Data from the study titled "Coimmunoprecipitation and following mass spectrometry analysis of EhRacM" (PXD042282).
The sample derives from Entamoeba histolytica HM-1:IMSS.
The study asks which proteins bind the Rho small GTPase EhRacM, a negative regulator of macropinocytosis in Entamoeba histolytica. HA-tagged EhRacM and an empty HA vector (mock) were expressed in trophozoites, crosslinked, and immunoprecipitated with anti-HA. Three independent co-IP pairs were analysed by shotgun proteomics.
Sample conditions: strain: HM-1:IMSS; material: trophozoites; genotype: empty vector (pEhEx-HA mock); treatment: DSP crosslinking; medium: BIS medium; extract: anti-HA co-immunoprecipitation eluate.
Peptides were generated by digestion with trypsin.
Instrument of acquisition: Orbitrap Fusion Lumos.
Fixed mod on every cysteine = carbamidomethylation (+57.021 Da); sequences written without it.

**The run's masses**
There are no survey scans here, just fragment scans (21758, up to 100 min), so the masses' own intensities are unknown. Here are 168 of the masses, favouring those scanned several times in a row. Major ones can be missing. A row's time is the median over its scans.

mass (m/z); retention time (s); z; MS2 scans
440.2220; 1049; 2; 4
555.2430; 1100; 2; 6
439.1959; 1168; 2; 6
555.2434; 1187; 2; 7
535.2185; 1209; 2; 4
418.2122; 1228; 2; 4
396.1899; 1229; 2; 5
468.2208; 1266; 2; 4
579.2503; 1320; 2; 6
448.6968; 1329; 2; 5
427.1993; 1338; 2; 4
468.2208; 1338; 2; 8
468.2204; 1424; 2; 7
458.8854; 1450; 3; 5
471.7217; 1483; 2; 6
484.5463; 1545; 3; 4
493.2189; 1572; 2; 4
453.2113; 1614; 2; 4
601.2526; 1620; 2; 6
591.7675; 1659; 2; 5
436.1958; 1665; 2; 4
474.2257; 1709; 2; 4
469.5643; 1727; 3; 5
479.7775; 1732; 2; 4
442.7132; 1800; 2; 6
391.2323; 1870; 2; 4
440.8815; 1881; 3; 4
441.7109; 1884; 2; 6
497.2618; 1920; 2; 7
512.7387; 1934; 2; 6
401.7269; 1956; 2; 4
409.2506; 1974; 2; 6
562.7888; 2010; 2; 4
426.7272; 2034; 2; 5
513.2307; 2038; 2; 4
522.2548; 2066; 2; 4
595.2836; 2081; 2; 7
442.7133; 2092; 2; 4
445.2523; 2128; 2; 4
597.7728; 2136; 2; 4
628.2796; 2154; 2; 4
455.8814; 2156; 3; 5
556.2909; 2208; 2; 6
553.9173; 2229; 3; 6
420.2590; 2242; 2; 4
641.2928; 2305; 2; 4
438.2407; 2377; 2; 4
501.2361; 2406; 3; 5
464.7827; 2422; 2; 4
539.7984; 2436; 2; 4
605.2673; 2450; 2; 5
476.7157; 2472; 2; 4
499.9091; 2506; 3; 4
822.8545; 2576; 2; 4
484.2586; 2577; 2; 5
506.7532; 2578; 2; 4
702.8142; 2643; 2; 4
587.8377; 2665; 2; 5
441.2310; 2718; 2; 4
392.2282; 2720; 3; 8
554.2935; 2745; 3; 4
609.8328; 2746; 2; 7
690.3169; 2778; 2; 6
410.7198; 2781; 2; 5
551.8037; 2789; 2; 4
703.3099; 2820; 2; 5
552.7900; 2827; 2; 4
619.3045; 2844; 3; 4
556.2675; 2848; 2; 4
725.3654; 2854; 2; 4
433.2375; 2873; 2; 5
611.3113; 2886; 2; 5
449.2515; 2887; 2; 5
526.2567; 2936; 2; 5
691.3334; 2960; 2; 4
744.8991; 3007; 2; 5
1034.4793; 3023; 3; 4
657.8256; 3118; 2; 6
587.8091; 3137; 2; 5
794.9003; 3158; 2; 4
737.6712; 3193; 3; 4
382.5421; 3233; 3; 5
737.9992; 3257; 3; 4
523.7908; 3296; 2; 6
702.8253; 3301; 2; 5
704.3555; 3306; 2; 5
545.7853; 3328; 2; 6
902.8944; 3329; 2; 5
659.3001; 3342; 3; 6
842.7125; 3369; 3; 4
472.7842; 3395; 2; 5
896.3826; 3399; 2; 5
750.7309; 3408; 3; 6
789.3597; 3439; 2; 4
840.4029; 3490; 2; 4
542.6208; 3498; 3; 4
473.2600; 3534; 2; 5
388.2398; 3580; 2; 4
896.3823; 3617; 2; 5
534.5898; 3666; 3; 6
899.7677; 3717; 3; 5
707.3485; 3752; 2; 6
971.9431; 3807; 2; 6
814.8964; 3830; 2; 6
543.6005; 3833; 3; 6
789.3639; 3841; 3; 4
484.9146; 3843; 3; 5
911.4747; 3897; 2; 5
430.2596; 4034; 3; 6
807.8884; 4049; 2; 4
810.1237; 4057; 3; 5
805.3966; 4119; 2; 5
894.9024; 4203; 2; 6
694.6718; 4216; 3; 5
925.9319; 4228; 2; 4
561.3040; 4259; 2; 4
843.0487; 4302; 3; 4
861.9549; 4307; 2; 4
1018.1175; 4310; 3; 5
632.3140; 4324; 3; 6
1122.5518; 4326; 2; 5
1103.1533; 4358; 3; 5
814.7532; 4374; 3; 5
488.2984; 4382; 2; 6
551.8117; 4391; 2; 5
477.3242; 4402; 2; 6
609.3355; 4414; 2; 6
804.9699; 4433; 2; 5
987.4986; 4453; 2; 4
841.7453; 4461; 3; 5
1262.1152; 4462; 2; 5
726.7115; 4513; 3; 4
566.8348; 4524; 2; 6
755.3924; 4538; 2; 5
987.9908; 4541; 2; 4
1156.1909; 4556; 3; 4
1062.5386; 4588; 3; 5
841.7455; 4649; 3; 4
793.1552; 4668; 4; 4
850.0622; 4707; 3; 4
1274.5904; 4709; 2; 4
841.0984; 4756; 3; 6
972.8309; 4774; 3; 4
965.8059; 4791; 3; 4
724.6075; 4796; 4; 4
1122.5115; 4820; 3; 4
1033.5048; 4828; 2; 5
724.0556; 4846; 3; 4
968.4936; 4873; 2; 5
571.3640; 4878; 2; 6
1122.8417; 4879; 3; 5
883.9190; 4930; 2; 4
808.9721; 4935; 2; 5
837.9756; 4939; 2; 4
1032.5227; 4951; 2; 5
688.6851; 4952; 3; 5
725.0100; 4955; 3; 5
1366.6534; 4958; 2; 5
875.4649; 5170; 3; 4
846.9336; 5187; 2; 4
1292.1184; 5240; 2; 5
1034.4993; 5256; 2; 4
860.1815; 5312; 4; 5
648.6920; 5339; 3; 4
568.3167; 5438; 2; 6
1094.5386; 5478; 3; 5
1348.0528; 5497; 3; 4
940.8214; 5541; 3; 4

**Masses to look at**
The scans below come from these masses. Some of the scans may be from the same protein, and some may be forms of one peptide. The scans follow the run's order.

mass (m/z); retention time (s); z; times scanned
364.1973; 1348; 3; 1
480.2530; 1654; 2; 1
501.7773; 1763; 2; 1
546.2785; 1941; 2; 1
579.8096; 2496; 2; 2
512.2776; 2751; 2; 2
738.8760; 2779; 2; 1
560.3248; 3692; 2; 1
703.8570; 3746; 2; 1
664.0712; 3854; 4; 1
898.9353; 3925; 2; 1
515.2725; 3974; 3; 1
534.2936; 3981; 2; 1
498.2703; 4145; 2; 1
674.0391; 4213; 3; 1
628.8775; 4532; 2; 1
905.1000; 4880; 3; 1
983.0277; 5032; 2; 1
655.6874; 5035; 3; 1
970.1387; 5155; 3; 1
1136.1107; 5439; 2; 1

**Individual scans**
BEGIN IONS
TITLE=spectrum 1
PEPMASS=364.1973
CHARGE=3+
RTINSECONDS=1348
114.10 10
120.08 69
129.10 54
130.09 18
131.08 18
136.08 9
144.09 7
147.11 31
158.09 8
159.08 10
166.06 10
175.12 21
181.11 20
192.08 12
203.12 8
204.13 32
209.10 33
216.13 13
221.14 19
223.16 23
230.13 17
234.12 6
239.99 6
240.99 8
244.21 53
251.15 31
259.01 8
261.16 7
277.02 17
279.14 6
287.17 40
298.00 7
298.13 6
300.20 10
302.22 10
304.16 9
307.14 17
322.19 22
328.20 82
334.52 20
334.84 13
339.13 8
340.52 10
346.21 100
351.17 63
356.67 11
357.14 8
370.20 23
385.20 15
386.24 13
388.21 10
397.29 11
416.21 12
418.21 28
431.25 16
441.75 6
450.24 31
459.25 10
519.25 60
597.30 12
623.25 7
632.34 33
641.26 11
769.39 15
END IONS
Candidates:
* AHLHLTNER (prob. 99%)
Identified fragments: 158.09 is y1-NH3 | 175.12 is y1 | 181.11 is a2 | 209.10 is b2 | 230.13 is b4++ | 304.16 is y2 | 322.19 is b3 | 340.52 is y8+++ | 385.20 is y6++ | 388.21 is internal HLH | 418.21 is y3 | 431.25 is a4 | 441.75 is y7++ | 459.25 is b4 | 519.25 is y4 | 632.34 is y5 | 769.39 is y6

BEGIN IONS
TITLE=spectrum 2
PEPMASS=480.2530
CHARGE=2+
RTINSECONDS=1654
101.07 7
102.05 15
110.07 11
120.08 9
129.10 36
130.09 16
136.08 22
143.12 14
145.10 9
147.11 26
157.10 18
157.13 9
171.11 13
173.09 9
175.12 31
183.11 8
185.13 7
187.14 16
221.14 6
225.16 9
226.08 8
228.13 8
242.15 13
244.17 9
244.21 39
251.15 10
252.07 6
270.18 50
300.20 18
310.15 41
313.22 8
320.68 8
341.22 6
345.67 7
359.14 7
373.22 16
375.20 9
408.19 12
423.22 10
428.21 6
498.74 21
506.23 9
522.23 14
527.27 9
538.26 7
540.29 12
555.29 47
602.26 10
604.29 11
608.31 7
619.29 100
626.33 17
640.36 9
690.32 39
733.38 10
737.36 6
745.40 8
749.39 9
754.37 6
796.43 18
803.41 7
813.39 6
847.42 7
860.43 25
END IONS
Candidates:
* VGLAPNM[Oxidation]NK (prob. 99%)
Identified fragments: 129.10 is a2 | 130.09 is y1-NH3 | 143.12 is internal GL-CO | 147.11 is y1 | 157.10 is b2 | 157.13 is internal LA-CO | 171.11 is internal GL | 185.13 is internal LA | 242.15 is internal GLA | 270.18 is b3 | 310.15 is y5++ | 313.22 is a4 | 341.22 is b4 | 345.67 is y6++ | 359.14 is internal PNM[Oxidation] | 408.19 is y3 | 522.23 is y4 | 555.29 is y5-CH4SO | 602.26 is y5-NH3 | 619.29 is y5 | 626.33 is y6-CH4SO | 690.32 is y6 | 749.39 is b8-CH4SO | 796.43 is y8-CH4SO | 803.41 is y7 | 813.39 is b8 | 860.43 is y8

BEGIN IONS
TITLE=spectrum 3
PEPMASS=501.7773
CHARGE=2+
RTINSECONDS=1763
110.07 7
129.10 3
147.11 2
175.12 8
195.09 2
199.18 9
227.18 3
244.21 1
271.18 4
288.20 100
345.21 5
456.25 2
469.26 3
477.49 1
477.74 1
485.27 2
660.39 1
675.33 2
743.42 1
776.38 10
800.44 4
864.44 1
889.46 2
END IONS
Candidates:
* LLTSDQPTK (prob. 99%)
Identified fragments: 129.10 is y1-H2O | 147.11 is y1 | 199.18 is a2 | 227.18 is b2 | 345.21 is y3 | 456.25 is y4-NH3 | 675.33 is y6 | 776.38 is y7 | 889.46 is y8

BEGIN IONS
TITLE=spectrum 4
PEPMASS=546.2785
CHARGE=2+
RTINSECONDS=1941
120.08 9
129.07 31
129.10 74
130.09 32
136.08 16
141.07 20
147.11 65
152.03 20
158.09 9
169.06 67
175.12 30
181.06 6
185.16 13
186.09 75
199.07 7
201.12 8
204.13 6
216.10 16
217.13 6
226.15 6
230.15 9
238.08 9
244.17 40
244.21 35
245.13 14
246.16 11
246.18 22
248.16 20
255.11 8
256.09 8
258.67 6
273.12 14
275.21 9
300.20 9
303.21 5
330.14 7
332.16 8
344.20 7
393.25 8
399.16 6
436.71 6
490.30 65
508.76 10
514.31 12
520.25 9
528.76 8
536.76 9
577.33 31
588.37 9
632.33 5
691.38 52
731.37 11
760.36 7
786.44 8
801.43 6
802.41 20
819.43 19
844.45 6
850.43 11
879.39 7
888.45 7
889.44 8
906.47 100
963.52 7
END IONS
Candidates:
* GQSQNSPFVK (prob. 99%)
Identified fragments: 120.08 is immonium F | 129.10 is y1-H2O | 130.09 is y1-NH3 | 147.11 is y1 | 158.09 is a2 | 169.06 is b2-NH3 | 186.09 is b2 | 216.10 is internal QS | 217.13 is internal PF-CO | 245.13 is internal PF | 246.18 is y2 | 255.11 is b3-H2O | 256.09 is b3-NH3 | 273.12 is b3 | 330.14 is internal SQN | 332.16 is internal SPF | 344.20 is internal PFV | 393.25 is y3 | 490.30 is y4 | 508.76 is y9-H2O++ | 577.33 is y5 | 691.38 is y6 | 801.43 is y7-H2O | 802.41 is y7-NH3 | 819.43 is y7 | 888.45 is y8-H2O | 889.44 is y8-NH3 | 906.47 is y8

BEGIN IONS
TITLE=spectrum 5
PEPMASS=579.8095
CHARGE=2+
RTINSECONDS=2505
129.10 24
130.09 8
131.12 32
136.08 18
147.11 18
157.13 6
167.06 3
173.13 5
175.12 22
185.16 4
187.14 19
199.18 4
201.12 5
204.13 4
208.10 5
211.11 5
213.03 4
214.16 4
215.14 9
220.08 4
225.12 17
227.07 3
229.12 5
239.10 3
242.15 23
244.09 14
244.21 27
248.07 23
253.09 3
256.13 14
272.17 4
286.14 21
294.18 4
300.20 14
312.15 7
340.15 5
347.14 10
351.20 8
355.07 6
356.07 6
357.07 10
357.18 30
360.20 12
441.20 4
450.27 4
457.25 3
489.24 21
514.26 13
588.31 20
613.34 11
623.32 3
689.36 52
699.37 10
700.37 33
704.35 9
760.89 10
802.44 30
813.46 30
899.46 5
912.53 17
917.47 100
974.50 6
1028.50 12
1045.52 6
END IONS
Candidates:
* LQDLTVEANR (prob. 99%)
Identified fragments: 173.13 is internal TV-CO | 175.12 is y1 | 187.14 is internal LT-CO | 201.12 is internal TV | 214.16 is a2 | 215.14 is internal LT | 225.12 is b2-NH3 | 229.12 is internal DL | 242.15 is b2 | 244.09 is internal QD | 340.15 is b3-NH3 | 357.18 is b3 | 360.20 is y3 | 489.24 is y4 | 514.26 is y9-H2O++ | 588.31 is y5 | 689.36 is y6 | 802.44 is y7 | 899.46 is y8-H2O | 917.47 is y8 | 1028.50 is y9-NH3 | 1045.52 is y9

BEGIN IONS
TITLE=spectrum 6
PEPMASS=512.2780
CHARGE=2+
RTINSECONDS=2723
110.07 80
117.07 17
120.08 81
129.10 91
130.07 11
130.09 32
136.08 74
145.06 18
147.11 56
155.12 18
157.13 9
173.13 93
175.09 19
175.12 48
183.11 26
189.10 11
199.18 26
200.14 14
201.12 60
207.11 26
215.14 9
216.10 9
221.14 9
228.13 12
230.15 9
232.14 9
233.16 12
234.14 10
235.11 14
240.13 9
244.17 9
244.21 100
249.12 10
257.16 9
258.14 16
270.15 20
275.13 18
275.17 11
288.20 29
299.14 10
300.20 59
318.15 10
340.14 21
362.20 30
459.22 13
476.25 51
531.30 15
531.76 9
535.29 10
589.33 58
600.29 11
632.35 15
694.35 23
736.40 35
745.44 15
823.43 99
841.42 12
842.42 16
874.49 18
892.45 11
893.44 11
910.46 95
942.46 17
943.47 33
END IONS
Candidates:
* LSSFLNSQK (prob. 99%)
Identified fragments: 120.08 is immonium F | 129.10 is y1-H2O | 130.09 is y1-NH3 | 147.11 is y1 | 173.13 is a2 | 183.11 is b2-H2O | 200.14 is internal LN-CO | 201.12 is b2 | 207.11 is internal SF-CO | 216.10 is internal SQ | 228.13 is internal LN | 235.11 is internal SF | 257.16 is y2-H2O | 258.14 is y2-NH3 | 270.15 is b3-H2O | 275.17 is y2 | 362.20 is y3 | 459.22 is y4-NH3 | 476.25 is y4 | 589.33 is y5 | 736.40 is y6 | 823.43 is y7 | 892.45 is y8-H2O | 893.44 is y8-NH3 | 910.46 is y8

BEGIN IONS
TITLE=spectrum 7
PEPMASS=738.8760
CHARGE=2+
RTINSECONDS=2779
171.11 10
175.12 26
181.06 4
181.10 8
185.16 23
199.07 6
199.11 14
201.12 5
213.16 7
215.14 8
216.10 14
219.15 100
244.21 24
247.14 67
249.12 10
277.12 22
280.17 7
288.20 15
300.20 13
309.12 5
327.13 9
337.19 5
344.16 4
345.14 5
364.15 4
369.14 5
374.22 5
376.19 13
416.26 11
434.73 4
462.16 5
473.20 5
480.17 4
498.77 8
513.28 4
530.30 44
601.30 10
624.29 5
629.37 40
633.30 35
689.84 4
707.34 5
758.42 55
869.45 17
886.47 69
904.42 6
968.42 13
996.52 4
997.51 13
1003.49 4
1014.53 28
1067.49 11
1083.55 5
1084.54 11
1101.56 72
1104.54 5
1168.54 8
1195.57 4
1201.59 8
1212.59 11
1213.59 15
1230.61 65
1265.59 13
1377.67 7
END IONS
Candidates:
* VFESQQEVNQLR (prob. 99%)
Identified fragments: 175.12 is y1 | 216.10 is internal SQ | 219.15 is a2 | 247.14 is b2 | 249.12 is internal FE-CO | 277.12 is internal FE | 288.20 is y2 | 327.13 is internal ESQ-H2O | 344.16 is internal SQQ | 345.14 is internal ESQ | 364.15 is internal FES | 376.19 is b3 | 416.26 is y3 | 434.73 is y7-H2O++ | 473.20 is internal ESQQ | 498.77 is y8-H2O++ | 513.28 is y4-NH3 | 530.30 is y4 | 629.37 is y5 | 758.42 is y6 | 869.45 is y7-NH3 | 886.47 is y7 | 996.52 is y8-H2O | 997.51 is y8-NH3 | 1014.53 is y8 | 1083.55 is y9-H2O | 1084.54 is y9-NH3 | 1101.56 is y9 | 1212.59 is y10-H2O | 1213.59 is y10-H2O 13C | 1230.61 is y10 | 1377.67 is y11

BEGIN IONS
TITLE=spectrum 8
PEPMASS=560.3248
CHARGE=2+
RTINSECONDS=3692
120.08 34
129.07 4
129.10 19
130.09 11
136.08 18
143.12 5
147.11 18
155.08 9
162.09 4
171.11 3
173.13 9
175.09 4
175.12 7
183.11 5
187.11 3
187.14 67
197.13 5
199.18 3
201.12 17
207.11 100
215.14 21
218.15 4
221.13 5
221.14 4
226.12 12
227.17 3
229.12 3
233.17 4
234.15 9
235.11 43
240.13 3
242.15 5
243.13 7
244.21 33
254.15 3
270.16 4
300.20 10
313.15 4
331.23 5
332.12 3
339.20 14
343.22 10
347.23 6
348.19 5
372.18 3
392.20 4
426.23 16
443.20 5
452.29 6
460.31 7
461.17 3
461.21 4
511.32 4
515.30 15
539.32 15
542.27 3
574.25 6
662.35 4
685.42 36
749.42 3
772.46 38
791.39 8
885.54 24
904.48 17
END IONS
Candidates:
* SFISPQLISK (prob. 99%)
Identified fragments: 120.08 is immonium F | 129.10 is y1-H2O | 130.09 is y1-NH3 | 147.11 is y1 | 173.13 is internal IS-CO | 183.11 is internal IS-H2O | 199.18 is internal LI-CO | 201.12 is internal IS | 207.11 is a2 | 226.12 is internal PQ | 227.17 is internal LI | 234.15 is y2 | 235.11 is b2 | 242.15 is internal QL | 313.15 is internal SPQ | 339.20 is internal PQL | 343.22 is y6++ | 347.23 is y3 | 348.19 is b3 | 426.23 is internal ISPQ | 452.29 is internal PQLI | 460.31 is y4 | 539.32 is internal PQLIS | 685.42 is y6 | 772.46 is y7 | 885.54 is y8

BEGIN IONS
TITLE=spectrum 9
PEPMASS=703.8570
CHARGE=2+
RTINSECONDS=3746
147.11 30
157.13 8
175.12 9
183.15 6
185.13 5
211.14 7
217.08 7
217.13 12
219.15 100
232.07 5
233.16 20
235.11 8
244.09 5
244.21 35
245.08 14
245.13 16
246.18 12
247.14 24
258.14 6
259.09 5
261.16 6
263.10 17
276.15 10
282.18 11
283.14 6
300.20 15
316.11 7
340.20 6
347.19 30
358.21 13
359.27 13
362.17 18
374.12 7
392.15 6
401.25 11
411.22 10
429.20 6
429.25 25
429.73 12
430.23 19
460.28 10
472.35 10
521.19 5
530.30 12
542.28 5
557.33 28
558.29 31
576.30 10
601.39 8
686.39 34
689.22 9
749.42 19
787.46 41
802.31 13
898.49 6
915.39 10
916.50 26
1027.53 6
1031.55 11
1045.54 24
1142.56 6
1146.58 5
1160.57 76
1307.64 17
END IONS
Candidates:
* VFDEEGEELLVK (prob. 99%)
Identified fragments: 147.11 is y1 | 217.08 is internal DE-CO | 219.15 is a2 | 235.11 is internal FD-CO | 245.08 is internal DE | 246.18 is y2 | 247.14 is b2 | 259.09 is internal EE | 263.10 is internal FD | 316.11 is internal EEG | 359.27 is y3 | 362.17 is b3 | 374.12 is internal DEE | 392.15 is internal FDE | 429.20 is internal GEEL | 472.35 is y4 | 521.19 is internal FDEE | 601.39 is y5 | 787.46 is y7 | 898.49 is y8-H2O | 916.50 is y8 | 1027.53 is y9-H2O | 1045.54 is y9 | 1142.56 is y10-H2O | 1160.57 is y10 | 1307.64 is y11

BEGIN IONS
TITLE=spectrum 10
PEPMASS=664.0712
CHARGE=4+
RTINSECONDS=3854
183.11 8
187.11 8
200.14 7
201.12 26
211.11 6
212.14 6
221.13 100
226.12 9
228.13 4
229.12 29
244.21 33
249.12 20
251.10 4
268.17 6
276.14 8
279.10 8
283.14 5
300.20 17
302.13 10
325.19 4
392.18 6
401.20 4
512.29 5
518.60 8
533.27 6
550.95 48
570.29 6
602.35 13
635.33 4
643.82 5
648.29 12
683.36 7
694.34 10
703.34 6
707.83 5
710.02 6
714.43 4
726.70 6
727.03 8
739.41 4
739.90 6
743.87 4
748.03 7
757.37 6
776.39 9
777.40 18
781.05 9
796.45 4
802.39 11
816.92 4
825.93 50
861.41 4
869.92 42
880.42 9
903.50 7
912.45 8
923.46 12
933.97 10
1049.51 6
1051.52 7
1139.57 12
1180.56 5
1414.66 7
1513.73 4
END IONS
Candidates:
* TFYDLM[Oxidation]KPQVSFEQFKDEQTR (prob. 99%)
Identified fragments: 221.13 is a2 | 249.12 is b2 | 325.19 is internal PQV | 392.18 is internal YDL | 533.27 is y4 | 648.29 is y5 | 707.83 is y11++ | 748.03 is y18+++ | 757.37 is y12++ | 776.39 is y6 | 802.39 is y19+++ | 861.41 is y14-NH3++ | 869.92 is y14++ | 923.46 is y7 | 933.97 is y15++ | 1051.52 is y8 | 1180.56 is y9 | 1414.66 is y11 | 1513.73 is y12

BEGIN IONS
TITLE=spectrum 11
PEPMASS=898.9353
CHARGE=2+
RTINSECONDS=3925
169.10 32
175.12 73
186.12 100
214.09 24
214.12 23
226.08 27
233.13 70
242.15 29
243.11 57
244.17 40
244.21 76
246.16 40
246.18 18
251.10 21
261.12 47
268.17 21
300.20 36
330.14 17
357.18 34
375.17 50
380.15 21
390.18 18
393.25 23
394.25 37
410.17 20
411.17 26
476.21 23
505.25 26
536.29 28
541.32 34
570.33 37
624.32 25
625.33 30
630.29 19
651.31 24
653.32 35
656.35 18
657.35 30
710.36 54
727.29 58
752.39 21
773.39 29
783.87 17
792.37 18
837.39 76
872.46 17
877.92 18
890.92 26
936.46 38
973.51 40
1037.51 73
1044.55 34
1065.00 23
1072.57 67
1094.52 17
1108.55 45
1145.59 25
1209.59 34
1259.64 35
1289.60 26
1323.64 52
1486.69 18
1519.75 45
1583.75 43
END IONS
Candidates:
* NVPYNTATVWDTM[Oxidation]IR (prob. 99%)
Identified fragments: 175.12 is y1 | 186.12 is a2 | 214.12 is b2 | 375.17 is internal PYN | 476.21 is internal PYNT | 536.29 is y4 | 651.31 is y5 | 653.32 is y11-H2O++ | 773.39 is y6-CH4SO | 783.87 is y13-NH3++ | 837.39 is y6 | 872.46 is y7-CH4SO | 936.46 is y7 | 973.51 is y8-CH4SO | 1037.51 is y8 | 1044.55 is y9-CH4SO | 1108.55 is y9 | 1145.59 is y10-CH4SO | 1209.59 is y10 | 1259.64 is y11-CH4SO | 1323.64 is y11 | 1486.69 is y12 | 1519.75 is y13-CH4SO | 1583.75 is y13

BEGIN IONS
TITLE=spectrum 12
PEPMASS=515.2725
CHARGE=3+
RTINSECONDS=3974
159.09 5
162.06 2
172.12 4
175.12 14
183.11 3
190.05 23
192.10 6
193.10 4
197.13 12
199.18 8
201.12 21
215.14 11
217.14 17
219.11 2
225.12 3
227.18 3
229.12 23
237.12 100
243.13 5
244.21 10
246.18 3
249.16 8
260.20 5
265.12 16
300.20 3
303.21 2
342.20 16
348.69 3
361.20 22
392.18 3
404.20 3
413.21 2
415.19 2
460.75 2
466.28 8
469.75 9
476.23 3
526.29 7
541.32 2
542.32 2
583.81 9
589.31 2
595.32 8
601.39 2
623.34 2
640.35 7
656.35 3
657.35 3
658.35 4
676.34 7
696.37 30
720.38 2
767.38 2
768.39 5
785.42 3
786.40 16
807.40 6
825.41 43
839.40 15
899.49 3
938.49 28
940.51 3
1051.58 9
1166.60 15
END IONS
Candidates:
* TYIDLLETEYKR (prob. 99%)
Identified fragments: 175.12 is y1 | 199.18 is internal LL-CO | 201.12 is internal ID-CO | 215.14 is internal LE-CO | 225.12 is internal LE-H2O | 227.18 is internal LL | 229.12 is internal ID | 237.12 is a2 | 243.13 is internal LE | 265.12 is b2 | 303.21 is y2 | 342.20 is internal IDL | 348.69 is y5++ | 392.18 is internal YID | 404.20 is y6-H2O++ | 413.21 is y6++ | 460.75 is y7-H2O++ | 466.28 is y3 | 469.75 is y7++ | 526.29 is y8++ | 583.81 is y9++ | 595.32 is y4 | 640.35 is y10++ | 676.34 is b11-H2O++ | 696.37 is y5 | 807.40 is y6-H2O | 825.41 is y6 | 938.49 is y7 | 1051.58 is y8 | 1166.60 is y9

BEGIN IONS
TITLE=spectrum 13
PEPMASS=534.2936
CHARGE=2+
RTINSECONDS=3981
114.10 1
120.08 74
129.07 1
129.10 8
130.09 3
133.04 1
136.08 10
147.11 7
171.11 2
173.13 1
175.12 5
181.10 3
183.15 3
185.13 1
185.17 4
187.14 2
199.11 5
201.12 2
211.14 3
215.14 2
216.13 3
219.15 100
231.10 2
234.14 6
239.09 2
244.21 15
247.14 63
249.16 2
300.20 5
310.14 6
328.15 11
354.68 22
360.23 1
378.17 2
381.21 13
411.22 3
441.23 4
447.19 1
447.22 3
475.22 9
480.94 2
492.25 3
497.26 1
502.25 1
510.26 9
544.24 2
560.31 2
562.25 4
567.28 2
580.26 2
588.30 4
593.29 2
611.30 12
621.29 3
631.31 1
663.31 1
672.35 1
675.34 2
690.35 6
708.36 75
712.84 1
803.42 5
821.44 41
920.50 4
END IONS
Candidates:
* FVLPTEFSK (prob. 99%)
Identified fragments: 120.08 is immonium F | 129.10 is y1-H2O | 130.09 is y1-NH3 | 147.11 is y1 | 171.11 is internal PT-CO | 181.10 is internal PT-H2O | 183.15 is internal LP-CO | 199.11 is internal PT | 211.14 is internal LP | 216.13 is y2-H2O | 219.15 is a2 | 231.10 is internal TE | 234.14 is y2 | 247.14 is b2 | 310.14 is internal PTE-H2O | 328.15 is internal PTE | 354.68 is y6++ | 360.23 is b3 | 378.17 is internal TEF | 381.21 is y3 | 411.22 is y7++ | 441.23 is internal LPTE | 475.22 is internal PTEF | 492.25 is y4-H2O | 510.26 is y4 | 562.25 is internal PTEFS | 593.29 is y5-H2O | 611.30 is y5 | 690.35 is y6-H2O | 708.36 is y6 | 803.42 is y7-H2O | 821.44 is y7 | 920.50 is y8

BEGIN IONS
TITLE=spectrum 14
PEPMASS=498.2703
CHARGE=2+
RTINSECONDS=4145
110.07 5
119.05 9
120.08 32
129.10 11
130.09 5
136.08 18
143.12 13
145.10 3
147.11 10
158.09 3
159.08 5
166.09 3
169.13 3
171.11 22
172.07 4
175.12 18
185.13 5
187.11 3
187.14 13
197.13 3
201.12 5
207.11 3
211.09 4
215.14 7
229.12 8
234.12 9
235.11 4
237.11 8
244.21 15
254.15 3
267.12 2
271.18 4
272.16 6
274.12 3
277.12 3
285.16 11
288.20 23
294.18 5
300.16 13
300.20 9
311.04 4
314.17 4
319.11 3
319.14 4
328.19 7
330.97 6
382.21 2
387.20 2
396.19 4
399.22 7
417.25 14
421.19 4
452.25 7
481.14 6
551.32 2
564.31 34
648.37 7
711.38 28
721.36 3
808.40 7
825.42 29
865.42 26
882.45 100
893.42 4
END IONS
Candidates:
* IGNFFELR (prob. 99%)
Identified fragments: 120.08 is immonium F | 143.12 is a2 | 158.09 is y1-NH3 | 171.11 is b2 | 172.07 is internal GN | 175.12 is y1 | 271.18 is y2-NH3 | 277.12 is internal FE | 285.16 is b3 | 288.20 is y2 | 319.14 is internal GNF | 417.25 is y3 | 564.31 is y4 | 711.38 is y5 | 808.40 is y6-NH3 | 825.42 is y6 | 865.42 is y7-NH3 | 882.45 is y7

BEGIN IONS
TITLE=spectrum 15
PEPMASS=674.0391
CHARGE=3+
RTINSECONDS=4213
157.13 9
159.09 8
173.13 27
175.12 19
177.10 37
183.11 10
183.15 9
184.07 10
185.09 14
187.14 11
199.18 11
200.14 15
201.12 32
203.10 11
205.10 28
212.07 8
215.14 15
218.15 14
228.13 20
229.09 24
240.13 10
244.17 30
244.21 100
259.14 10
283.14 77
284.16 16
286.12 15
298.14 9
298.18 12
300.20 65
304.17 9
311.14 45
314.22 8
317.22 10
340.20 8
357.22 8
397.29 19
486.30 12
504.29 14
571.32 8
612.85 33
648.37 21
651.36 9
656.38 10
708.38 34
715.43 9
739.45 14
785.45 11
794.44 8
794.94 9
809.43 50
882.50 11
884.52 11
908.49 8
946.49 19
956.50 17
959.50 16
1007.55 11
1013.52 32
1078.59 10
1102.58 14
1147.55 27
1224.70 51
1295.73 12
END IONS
Candidates:
* FYLTTVAPSTSITHALVAK (prob. 90%)
Identified fragments: 200.14 is y2-H2O | 201.12 is y2-NH3 | 218.15 is y2 | 283.14 is a2 | 311.14 is b2 | 317.22 is y3 | 612.85 is y12++ | 648.37 is y13++ | 739.45 is y7 | 1224.70 is y12 | 1295.73 is y13

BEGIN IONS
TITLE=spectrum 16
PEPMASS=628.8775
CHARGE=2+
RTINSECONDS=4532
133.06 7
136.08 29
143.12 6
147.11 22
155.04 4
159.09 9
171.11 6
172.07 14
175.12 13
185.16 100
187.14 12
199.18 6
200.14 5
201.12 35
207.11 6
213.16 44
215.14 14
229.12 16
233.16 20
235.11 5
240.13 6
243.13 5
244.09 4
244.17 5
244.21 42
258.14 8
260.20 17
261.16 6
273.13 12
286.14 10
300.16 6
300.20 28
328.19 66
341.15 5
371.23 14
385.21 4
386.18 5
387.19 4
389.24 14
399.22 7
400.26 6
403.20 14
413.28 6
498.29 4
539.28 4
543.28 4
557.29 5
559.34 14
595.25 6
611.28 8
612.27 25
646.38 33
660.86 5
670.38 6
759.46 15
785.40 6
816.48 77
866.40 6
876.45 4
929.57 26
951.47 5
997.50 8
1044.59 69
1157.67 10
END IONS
Candidates:
* VLDIGLSGIELK (prob. 99%)
Identified fragments: 143.12 is internal IG-CO | 147.11 is y1 | 171.11 is internal IG | 185.16 is a2 | 201.12 is internal LS | 213.16 is b2 | 215.14 is internal IE-CO | 229.12 is internal LD | 240.13 is internal GLS-H2O | 243.13 is internal IE | 258.14 is internal GLS | 260.20 is y2 | 286.14 is internal DIG | 300.16 is internal GIE | 328.19 is b3 | 371.23 is y3-H2O | 387.19 is internal SGIE | 389.24 is y3 | 399.22 is internal LDIG | 498.29 is b5 | 559.34 is y5 | 646.38 is y6 | 759.46 is y7 | 816.48 is y8 | 929.57 is y9 | 1044.59 is y10 | 1157.67 is y11

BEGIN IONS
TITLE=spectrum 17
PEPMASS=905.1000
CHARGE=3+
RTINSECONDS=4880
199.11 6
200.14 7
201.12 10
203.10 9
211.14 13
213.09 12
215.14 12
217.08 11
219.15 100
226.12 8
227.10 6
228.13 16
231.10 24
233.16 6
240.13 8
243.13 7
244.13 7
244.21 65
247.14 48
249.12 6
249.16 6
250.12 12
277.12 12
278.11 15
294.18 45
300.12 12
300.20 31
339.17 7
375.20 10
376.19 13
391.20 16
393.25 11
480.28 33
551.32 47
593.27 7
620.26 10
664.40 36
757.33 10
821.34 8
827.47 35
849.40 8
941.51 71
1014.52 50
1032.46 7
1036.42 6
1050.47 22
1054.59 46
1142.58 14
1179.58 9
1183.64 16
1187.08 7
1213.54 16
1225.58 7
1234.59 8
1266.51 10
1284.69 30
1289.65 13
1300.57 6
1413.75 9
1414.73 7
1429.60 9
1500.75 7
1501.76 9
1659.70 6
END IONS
Candidates:
* VFEEDKTSNYSETEINYIASVFK (prob. 99%)
Identified fragments: 200.14 is internal IN-CO | 203.10 is internal ET-CO | 213.09 is internal ET-H2O | 215.14 is internal EI-CO | 217.08 is internal SE | 219.15 is a2 | 228.13 is internal IN | 231.10 is internal ET | 243.13 is internal EI | 244.13 is internal DK | 247.14 is b2 | 249.12 is internal FE-CO | 250.12 is internal NY-CO | 277.12 is internal FE | 278.11 is internal NY | 294.18 is y2 | 376.19 is b3 | 391.20 is internal INY | 393.25 is y3 | 480.28 is y4 | 551.32 is y5 | 620.26 is b5 | 664.40 is y6 | 757.33 is b13-NH3++ | 827.47 is y7 | 849.40 is b7 | 941.51 is y8 | 1032.46 is b9-H2O | 1050.47 is b9 | 1054.59 is y9 | 1183.64 is y10 | 1213.54 is b10 | 1284.69 is y11 | 1300.57 is b11 | 1429.60 is b12 | 1500.75 is y13 | 1501.76 is y13 13C | 1659.70 is b14

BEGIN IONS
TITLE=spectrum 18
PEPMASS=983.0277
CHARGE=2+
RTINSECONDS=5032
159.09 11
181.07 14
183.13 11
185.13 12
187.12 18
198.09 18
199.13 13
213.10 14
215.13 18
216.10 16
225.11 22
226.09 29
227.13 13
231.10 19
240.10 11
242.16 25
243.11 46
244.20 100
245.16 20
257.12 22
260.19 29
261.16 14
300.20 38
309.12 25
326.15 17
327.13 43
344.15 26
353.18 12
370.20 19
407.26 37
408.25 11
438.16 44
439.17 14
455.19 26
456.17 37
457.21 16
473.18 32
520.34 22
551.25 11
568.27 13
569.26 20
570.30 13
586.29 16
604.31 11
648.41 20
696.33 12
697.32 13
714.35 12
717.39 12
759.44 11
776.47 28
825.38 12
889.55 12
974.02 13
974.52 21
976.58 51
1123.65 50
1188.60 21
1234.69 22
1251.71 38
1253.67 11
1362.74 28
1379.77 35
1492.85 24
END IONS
Candidates:
* QNTELQQFSIQQLFIK (prob. 99%)
Identified fragments: 198.09 is internal NT-H2O | 216.10 is internal NT | 231.10 is internal TE | 257.12 is internal QQ | 260.19 is y2 | 261.16 is internal LF | 327.13 is b3-NH3 | 344.15 is b3 | 407.26 is y3 | 455.19 is b4-H2O | 456.17 is b4-NH3 | 520.34 is y4 | 568.27 is b5-H2O | 569.26 is b5-NH3 | 586.29 is b5 | 648.41 is y5 | 696.33 is b6-H2O | 697.32 is b6-NH3 | 714.35 is b6 | 759.44 is y6-NH3 | 776.47 is y6 | 825.38 is b7-NH3 | 889.55 is y7 | 974.02 is parent-H2O++ | 974.52 is parent-NH3++ | 976.58 is y8 | 1123.65 is y9 | 1234.69 is y10-NH3 | 1251.71 is y10 | 1362.74 is y11-NH3 | 1379.77 is y11 | 1492.85 is y12

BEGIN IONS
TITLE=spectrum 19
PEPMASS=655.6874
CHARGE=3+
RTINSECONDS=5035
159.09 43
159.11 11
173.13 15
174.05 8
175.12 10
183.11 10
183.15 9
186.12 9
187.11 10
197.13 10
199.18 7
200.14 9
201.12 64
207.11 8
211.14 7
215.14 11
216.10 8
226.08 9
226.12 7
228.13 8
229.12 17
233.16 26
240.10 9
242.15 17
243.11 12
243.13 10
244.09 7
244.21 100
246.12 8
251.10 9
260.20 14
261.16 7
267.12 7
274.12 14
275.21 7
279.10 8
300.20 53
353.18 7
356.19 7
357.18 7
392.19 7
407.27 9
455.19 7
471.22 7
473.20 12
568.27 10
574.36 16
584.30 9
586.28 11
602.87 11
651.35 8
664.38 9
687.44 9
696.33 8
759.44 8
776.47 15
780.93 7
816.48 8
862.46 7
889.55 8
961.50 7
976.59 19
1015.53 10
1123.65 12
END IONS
Same neutral mass as scan 18, in a different charge state and at about the same time. Recurring here: scan 18's b5, y2, y3, y6, y7, y8 and y9.
Candidates:
* QNTELQQFSIQQLFIK (prob. 99%)
Identified fragments: 226.08 is b2-NH3 | 243.11 is b2 | 260.20 is y2 | 407.27 is y3 | 455.19 is b4-H2O | 473.20 is b4 | 568.27 is b5-H2O | 586.28 is b5 | 696.33 is b6-H2O | 759.44 is y6-NH3 | 776.47 is y6 | 889.55 is y7 | 976.59 is y8 | 1123.65 is y9

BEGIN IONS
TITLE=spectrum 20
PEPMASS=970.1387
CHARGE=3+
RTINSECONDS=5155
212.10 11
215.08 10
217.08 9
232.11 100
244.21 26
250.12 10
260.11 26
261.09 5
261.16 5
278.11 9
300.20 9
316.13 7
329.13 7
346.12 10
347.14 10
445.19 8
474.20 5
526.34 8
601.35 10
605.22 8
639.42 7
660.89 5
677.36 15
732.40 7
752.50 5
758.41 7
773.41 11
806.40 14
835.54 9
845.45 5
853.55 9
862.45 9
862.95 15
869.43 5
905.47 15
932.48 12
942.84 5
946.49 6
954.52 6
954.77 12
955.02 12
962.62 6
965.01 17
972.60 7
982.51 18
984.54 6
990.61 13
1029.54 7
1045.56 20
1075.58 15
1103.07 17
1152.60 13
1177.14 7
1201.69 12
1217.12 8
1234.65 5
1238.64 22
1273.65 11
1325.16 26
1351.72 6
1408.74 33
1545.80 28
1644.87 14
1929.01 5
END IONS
Candidates:
* CVSEEVFEGQVVHGIYGIVEGTSLSGR (prob. 90%)
Identified fragments: 217.08 is internal SE | 232.11 is a2 | 260.11 is b2 | 329.13 is b3-H2O | 346.12 is internal SEE | 347.14 is b3 | 445.19 is internal VSEE | 605.22 is b5 | 677.36 is y7 | 773.41 is y15++ | 806.40 is y8 | 905.47 is y9 | 965.01 is y19++ | 1029.54 is y20++ | 1075.58 is y11 | 1103.07 is y21++ | 1152.60 is y22++ | 1217.12 is y23++ | 1238.64 is y12 | 1325.16 is y25++ | 1351.72 is y13 | 1408.74 is y14 | 1545.80 is y15 | 1644.87 is y16 | 1929.01 is y19

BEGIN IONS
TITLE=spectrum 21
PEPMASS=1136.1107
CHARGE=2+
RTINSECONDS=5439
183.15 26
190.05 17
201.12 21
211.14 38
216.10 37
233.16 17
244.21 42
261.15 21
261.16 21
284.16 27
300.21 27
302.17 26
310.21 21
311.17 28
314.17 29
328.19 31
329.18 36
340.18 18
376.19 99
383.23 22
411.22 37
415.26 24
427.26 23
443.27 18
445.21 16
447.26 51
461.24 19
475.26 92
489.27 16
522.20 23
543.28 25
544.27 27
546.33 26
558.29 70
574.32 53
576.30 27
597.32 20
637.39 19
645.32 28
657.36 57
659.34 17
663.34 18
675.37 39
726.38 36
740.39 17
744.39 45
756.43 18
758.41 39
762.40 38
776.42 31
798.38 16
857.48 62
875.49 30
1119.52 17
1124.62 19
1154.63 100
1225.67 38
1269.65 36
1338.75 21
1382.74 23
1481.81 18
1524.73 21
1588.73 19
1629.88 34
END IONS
Candidates:
* NTIVDVYQLTTTGLDLIYTK (prob. 90%)
Identified fragments: 216.10 is b2 | 311.17 is b3-H2O | 329.18 is b3 | 411.22 is y3 | 543.28 is b5 | 637.39 is y5 | 1124.62 is y10 | 1225.67 is y11 | 1338.75 is y12 | 1629.88 is y14

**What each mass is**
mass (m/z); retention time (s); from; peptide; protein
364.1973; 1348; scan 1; AHLHLTNER; Signal peptidase complex subunit 3 (C4M5D2)
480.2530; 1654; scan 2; VGLAPNM[Oxidation]NK; Uncharacterized protein (C4M969)
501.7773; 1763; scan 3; LLTSDQPTK; Uncharacterized protein (C4M969)
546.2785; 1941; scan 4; GQSQNSPFVK; Uncharacterized protein (C4M969)
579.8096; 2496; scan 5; LQDLTVEANR; Exocyst complex component sec10, putative (C4M6G1)
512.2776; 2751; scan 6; LSSFLNSQK; Uncharacterized protein (C4M969)
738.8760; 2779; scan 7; VFESQQEVNQLR; Damaged DNA binding protein, putative (C4M401)
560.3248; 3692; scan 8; SFISPQLISK; Uncharacterized protein (C4M969)
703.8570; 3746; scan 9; VFDEEGEELLVK; Transmembrane protein tmp21, putative (A0A8U0WP96)
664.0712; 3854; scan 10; TFYDLM[Oxidation]KPQVSFEQFKDEQTR; Uncharacterized protein (C4M969)
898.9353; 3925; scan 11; NVPYNTATVWDTM[Oxidation]IR; Signal peptidase complex subunit 3 (C4M5D2)
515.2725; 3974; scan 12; TYIDLLETEYKR; Uncharacterized protein (C4M969)
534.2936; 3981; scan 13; FVLPTEFSK; Signal peptidase complex subunit 3 (C4M5D2)
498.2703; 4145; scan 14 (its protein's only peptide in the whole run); IGNFFELR; Rab-GAP TBC domain-containing protein (B1N2T7) (rests on one peptide)
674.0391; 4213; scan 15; FYLTTVAPSTSITHALVAK; Damaged DNA binding protein, putative (C4M401)
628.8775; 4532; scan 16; VLDIGLSGIELK; Damaged DNA binding protein, putative (C4M401)
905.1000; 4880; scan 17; VFEEDKTSNYSETEINYIASVFK; Exocyst complex component sec10, putative (C4M6G1)
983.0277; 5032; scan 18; QNTELQQFSIQQLFIK; Uncharacterized protein (C4M969)
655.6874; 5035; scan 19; QNTELQQFSIQQLFIK; Uncharacterized protein (C4M969)
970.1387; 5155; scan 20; CVSEEVFEGQVVHGIYGIVEGTSLSGR; Transmembrane protein tmp21, putative (A0A8U0WP96)
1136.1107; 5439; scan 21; NTIVDVYQLTTTGLDLIYTK; Damaged DNA binding protein, putative (C4M401)

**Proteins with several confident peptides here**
- Scans 1, 11 and 13: 3 peptides of Signal peptidase complex subunit 3 (EHI_121860, C4M5D2). These scans cover residues 91-105, 110-118 and 160-168 of its 168 residues.
- Scans 2, 3, 4, 6, 8, 10, 12, 18 and 19: 8 peptides of Uncharacterized protein (EHI_135800, C4M969). These scans cover residues 7-15, 84-105, 158-182, 219-227, 369-389 and 398-407 of its 483 residues.
- Scans 5 and 17: 2 peptides of Exocyst complex component sec10, putative (EHI_099810, C4M6G1). These scans cover residues 134-143 and 387-409 of its 744 residues.
- Scans 7, 15, 16 and 21: 4 peptides of Damaged DNA binding protein, putative (EHI_194860, C4M401). These scans cover residues 6-24, 38-57, 418-429 and 615-626 of its 1088 residues.
- Scans 9 and 20: 2 peptides of Transmembrane protein tmp21, putative (EHI_058320, A0A8U0WP96). These scans cover residues 29-55 and 61-72 of its 208 residues.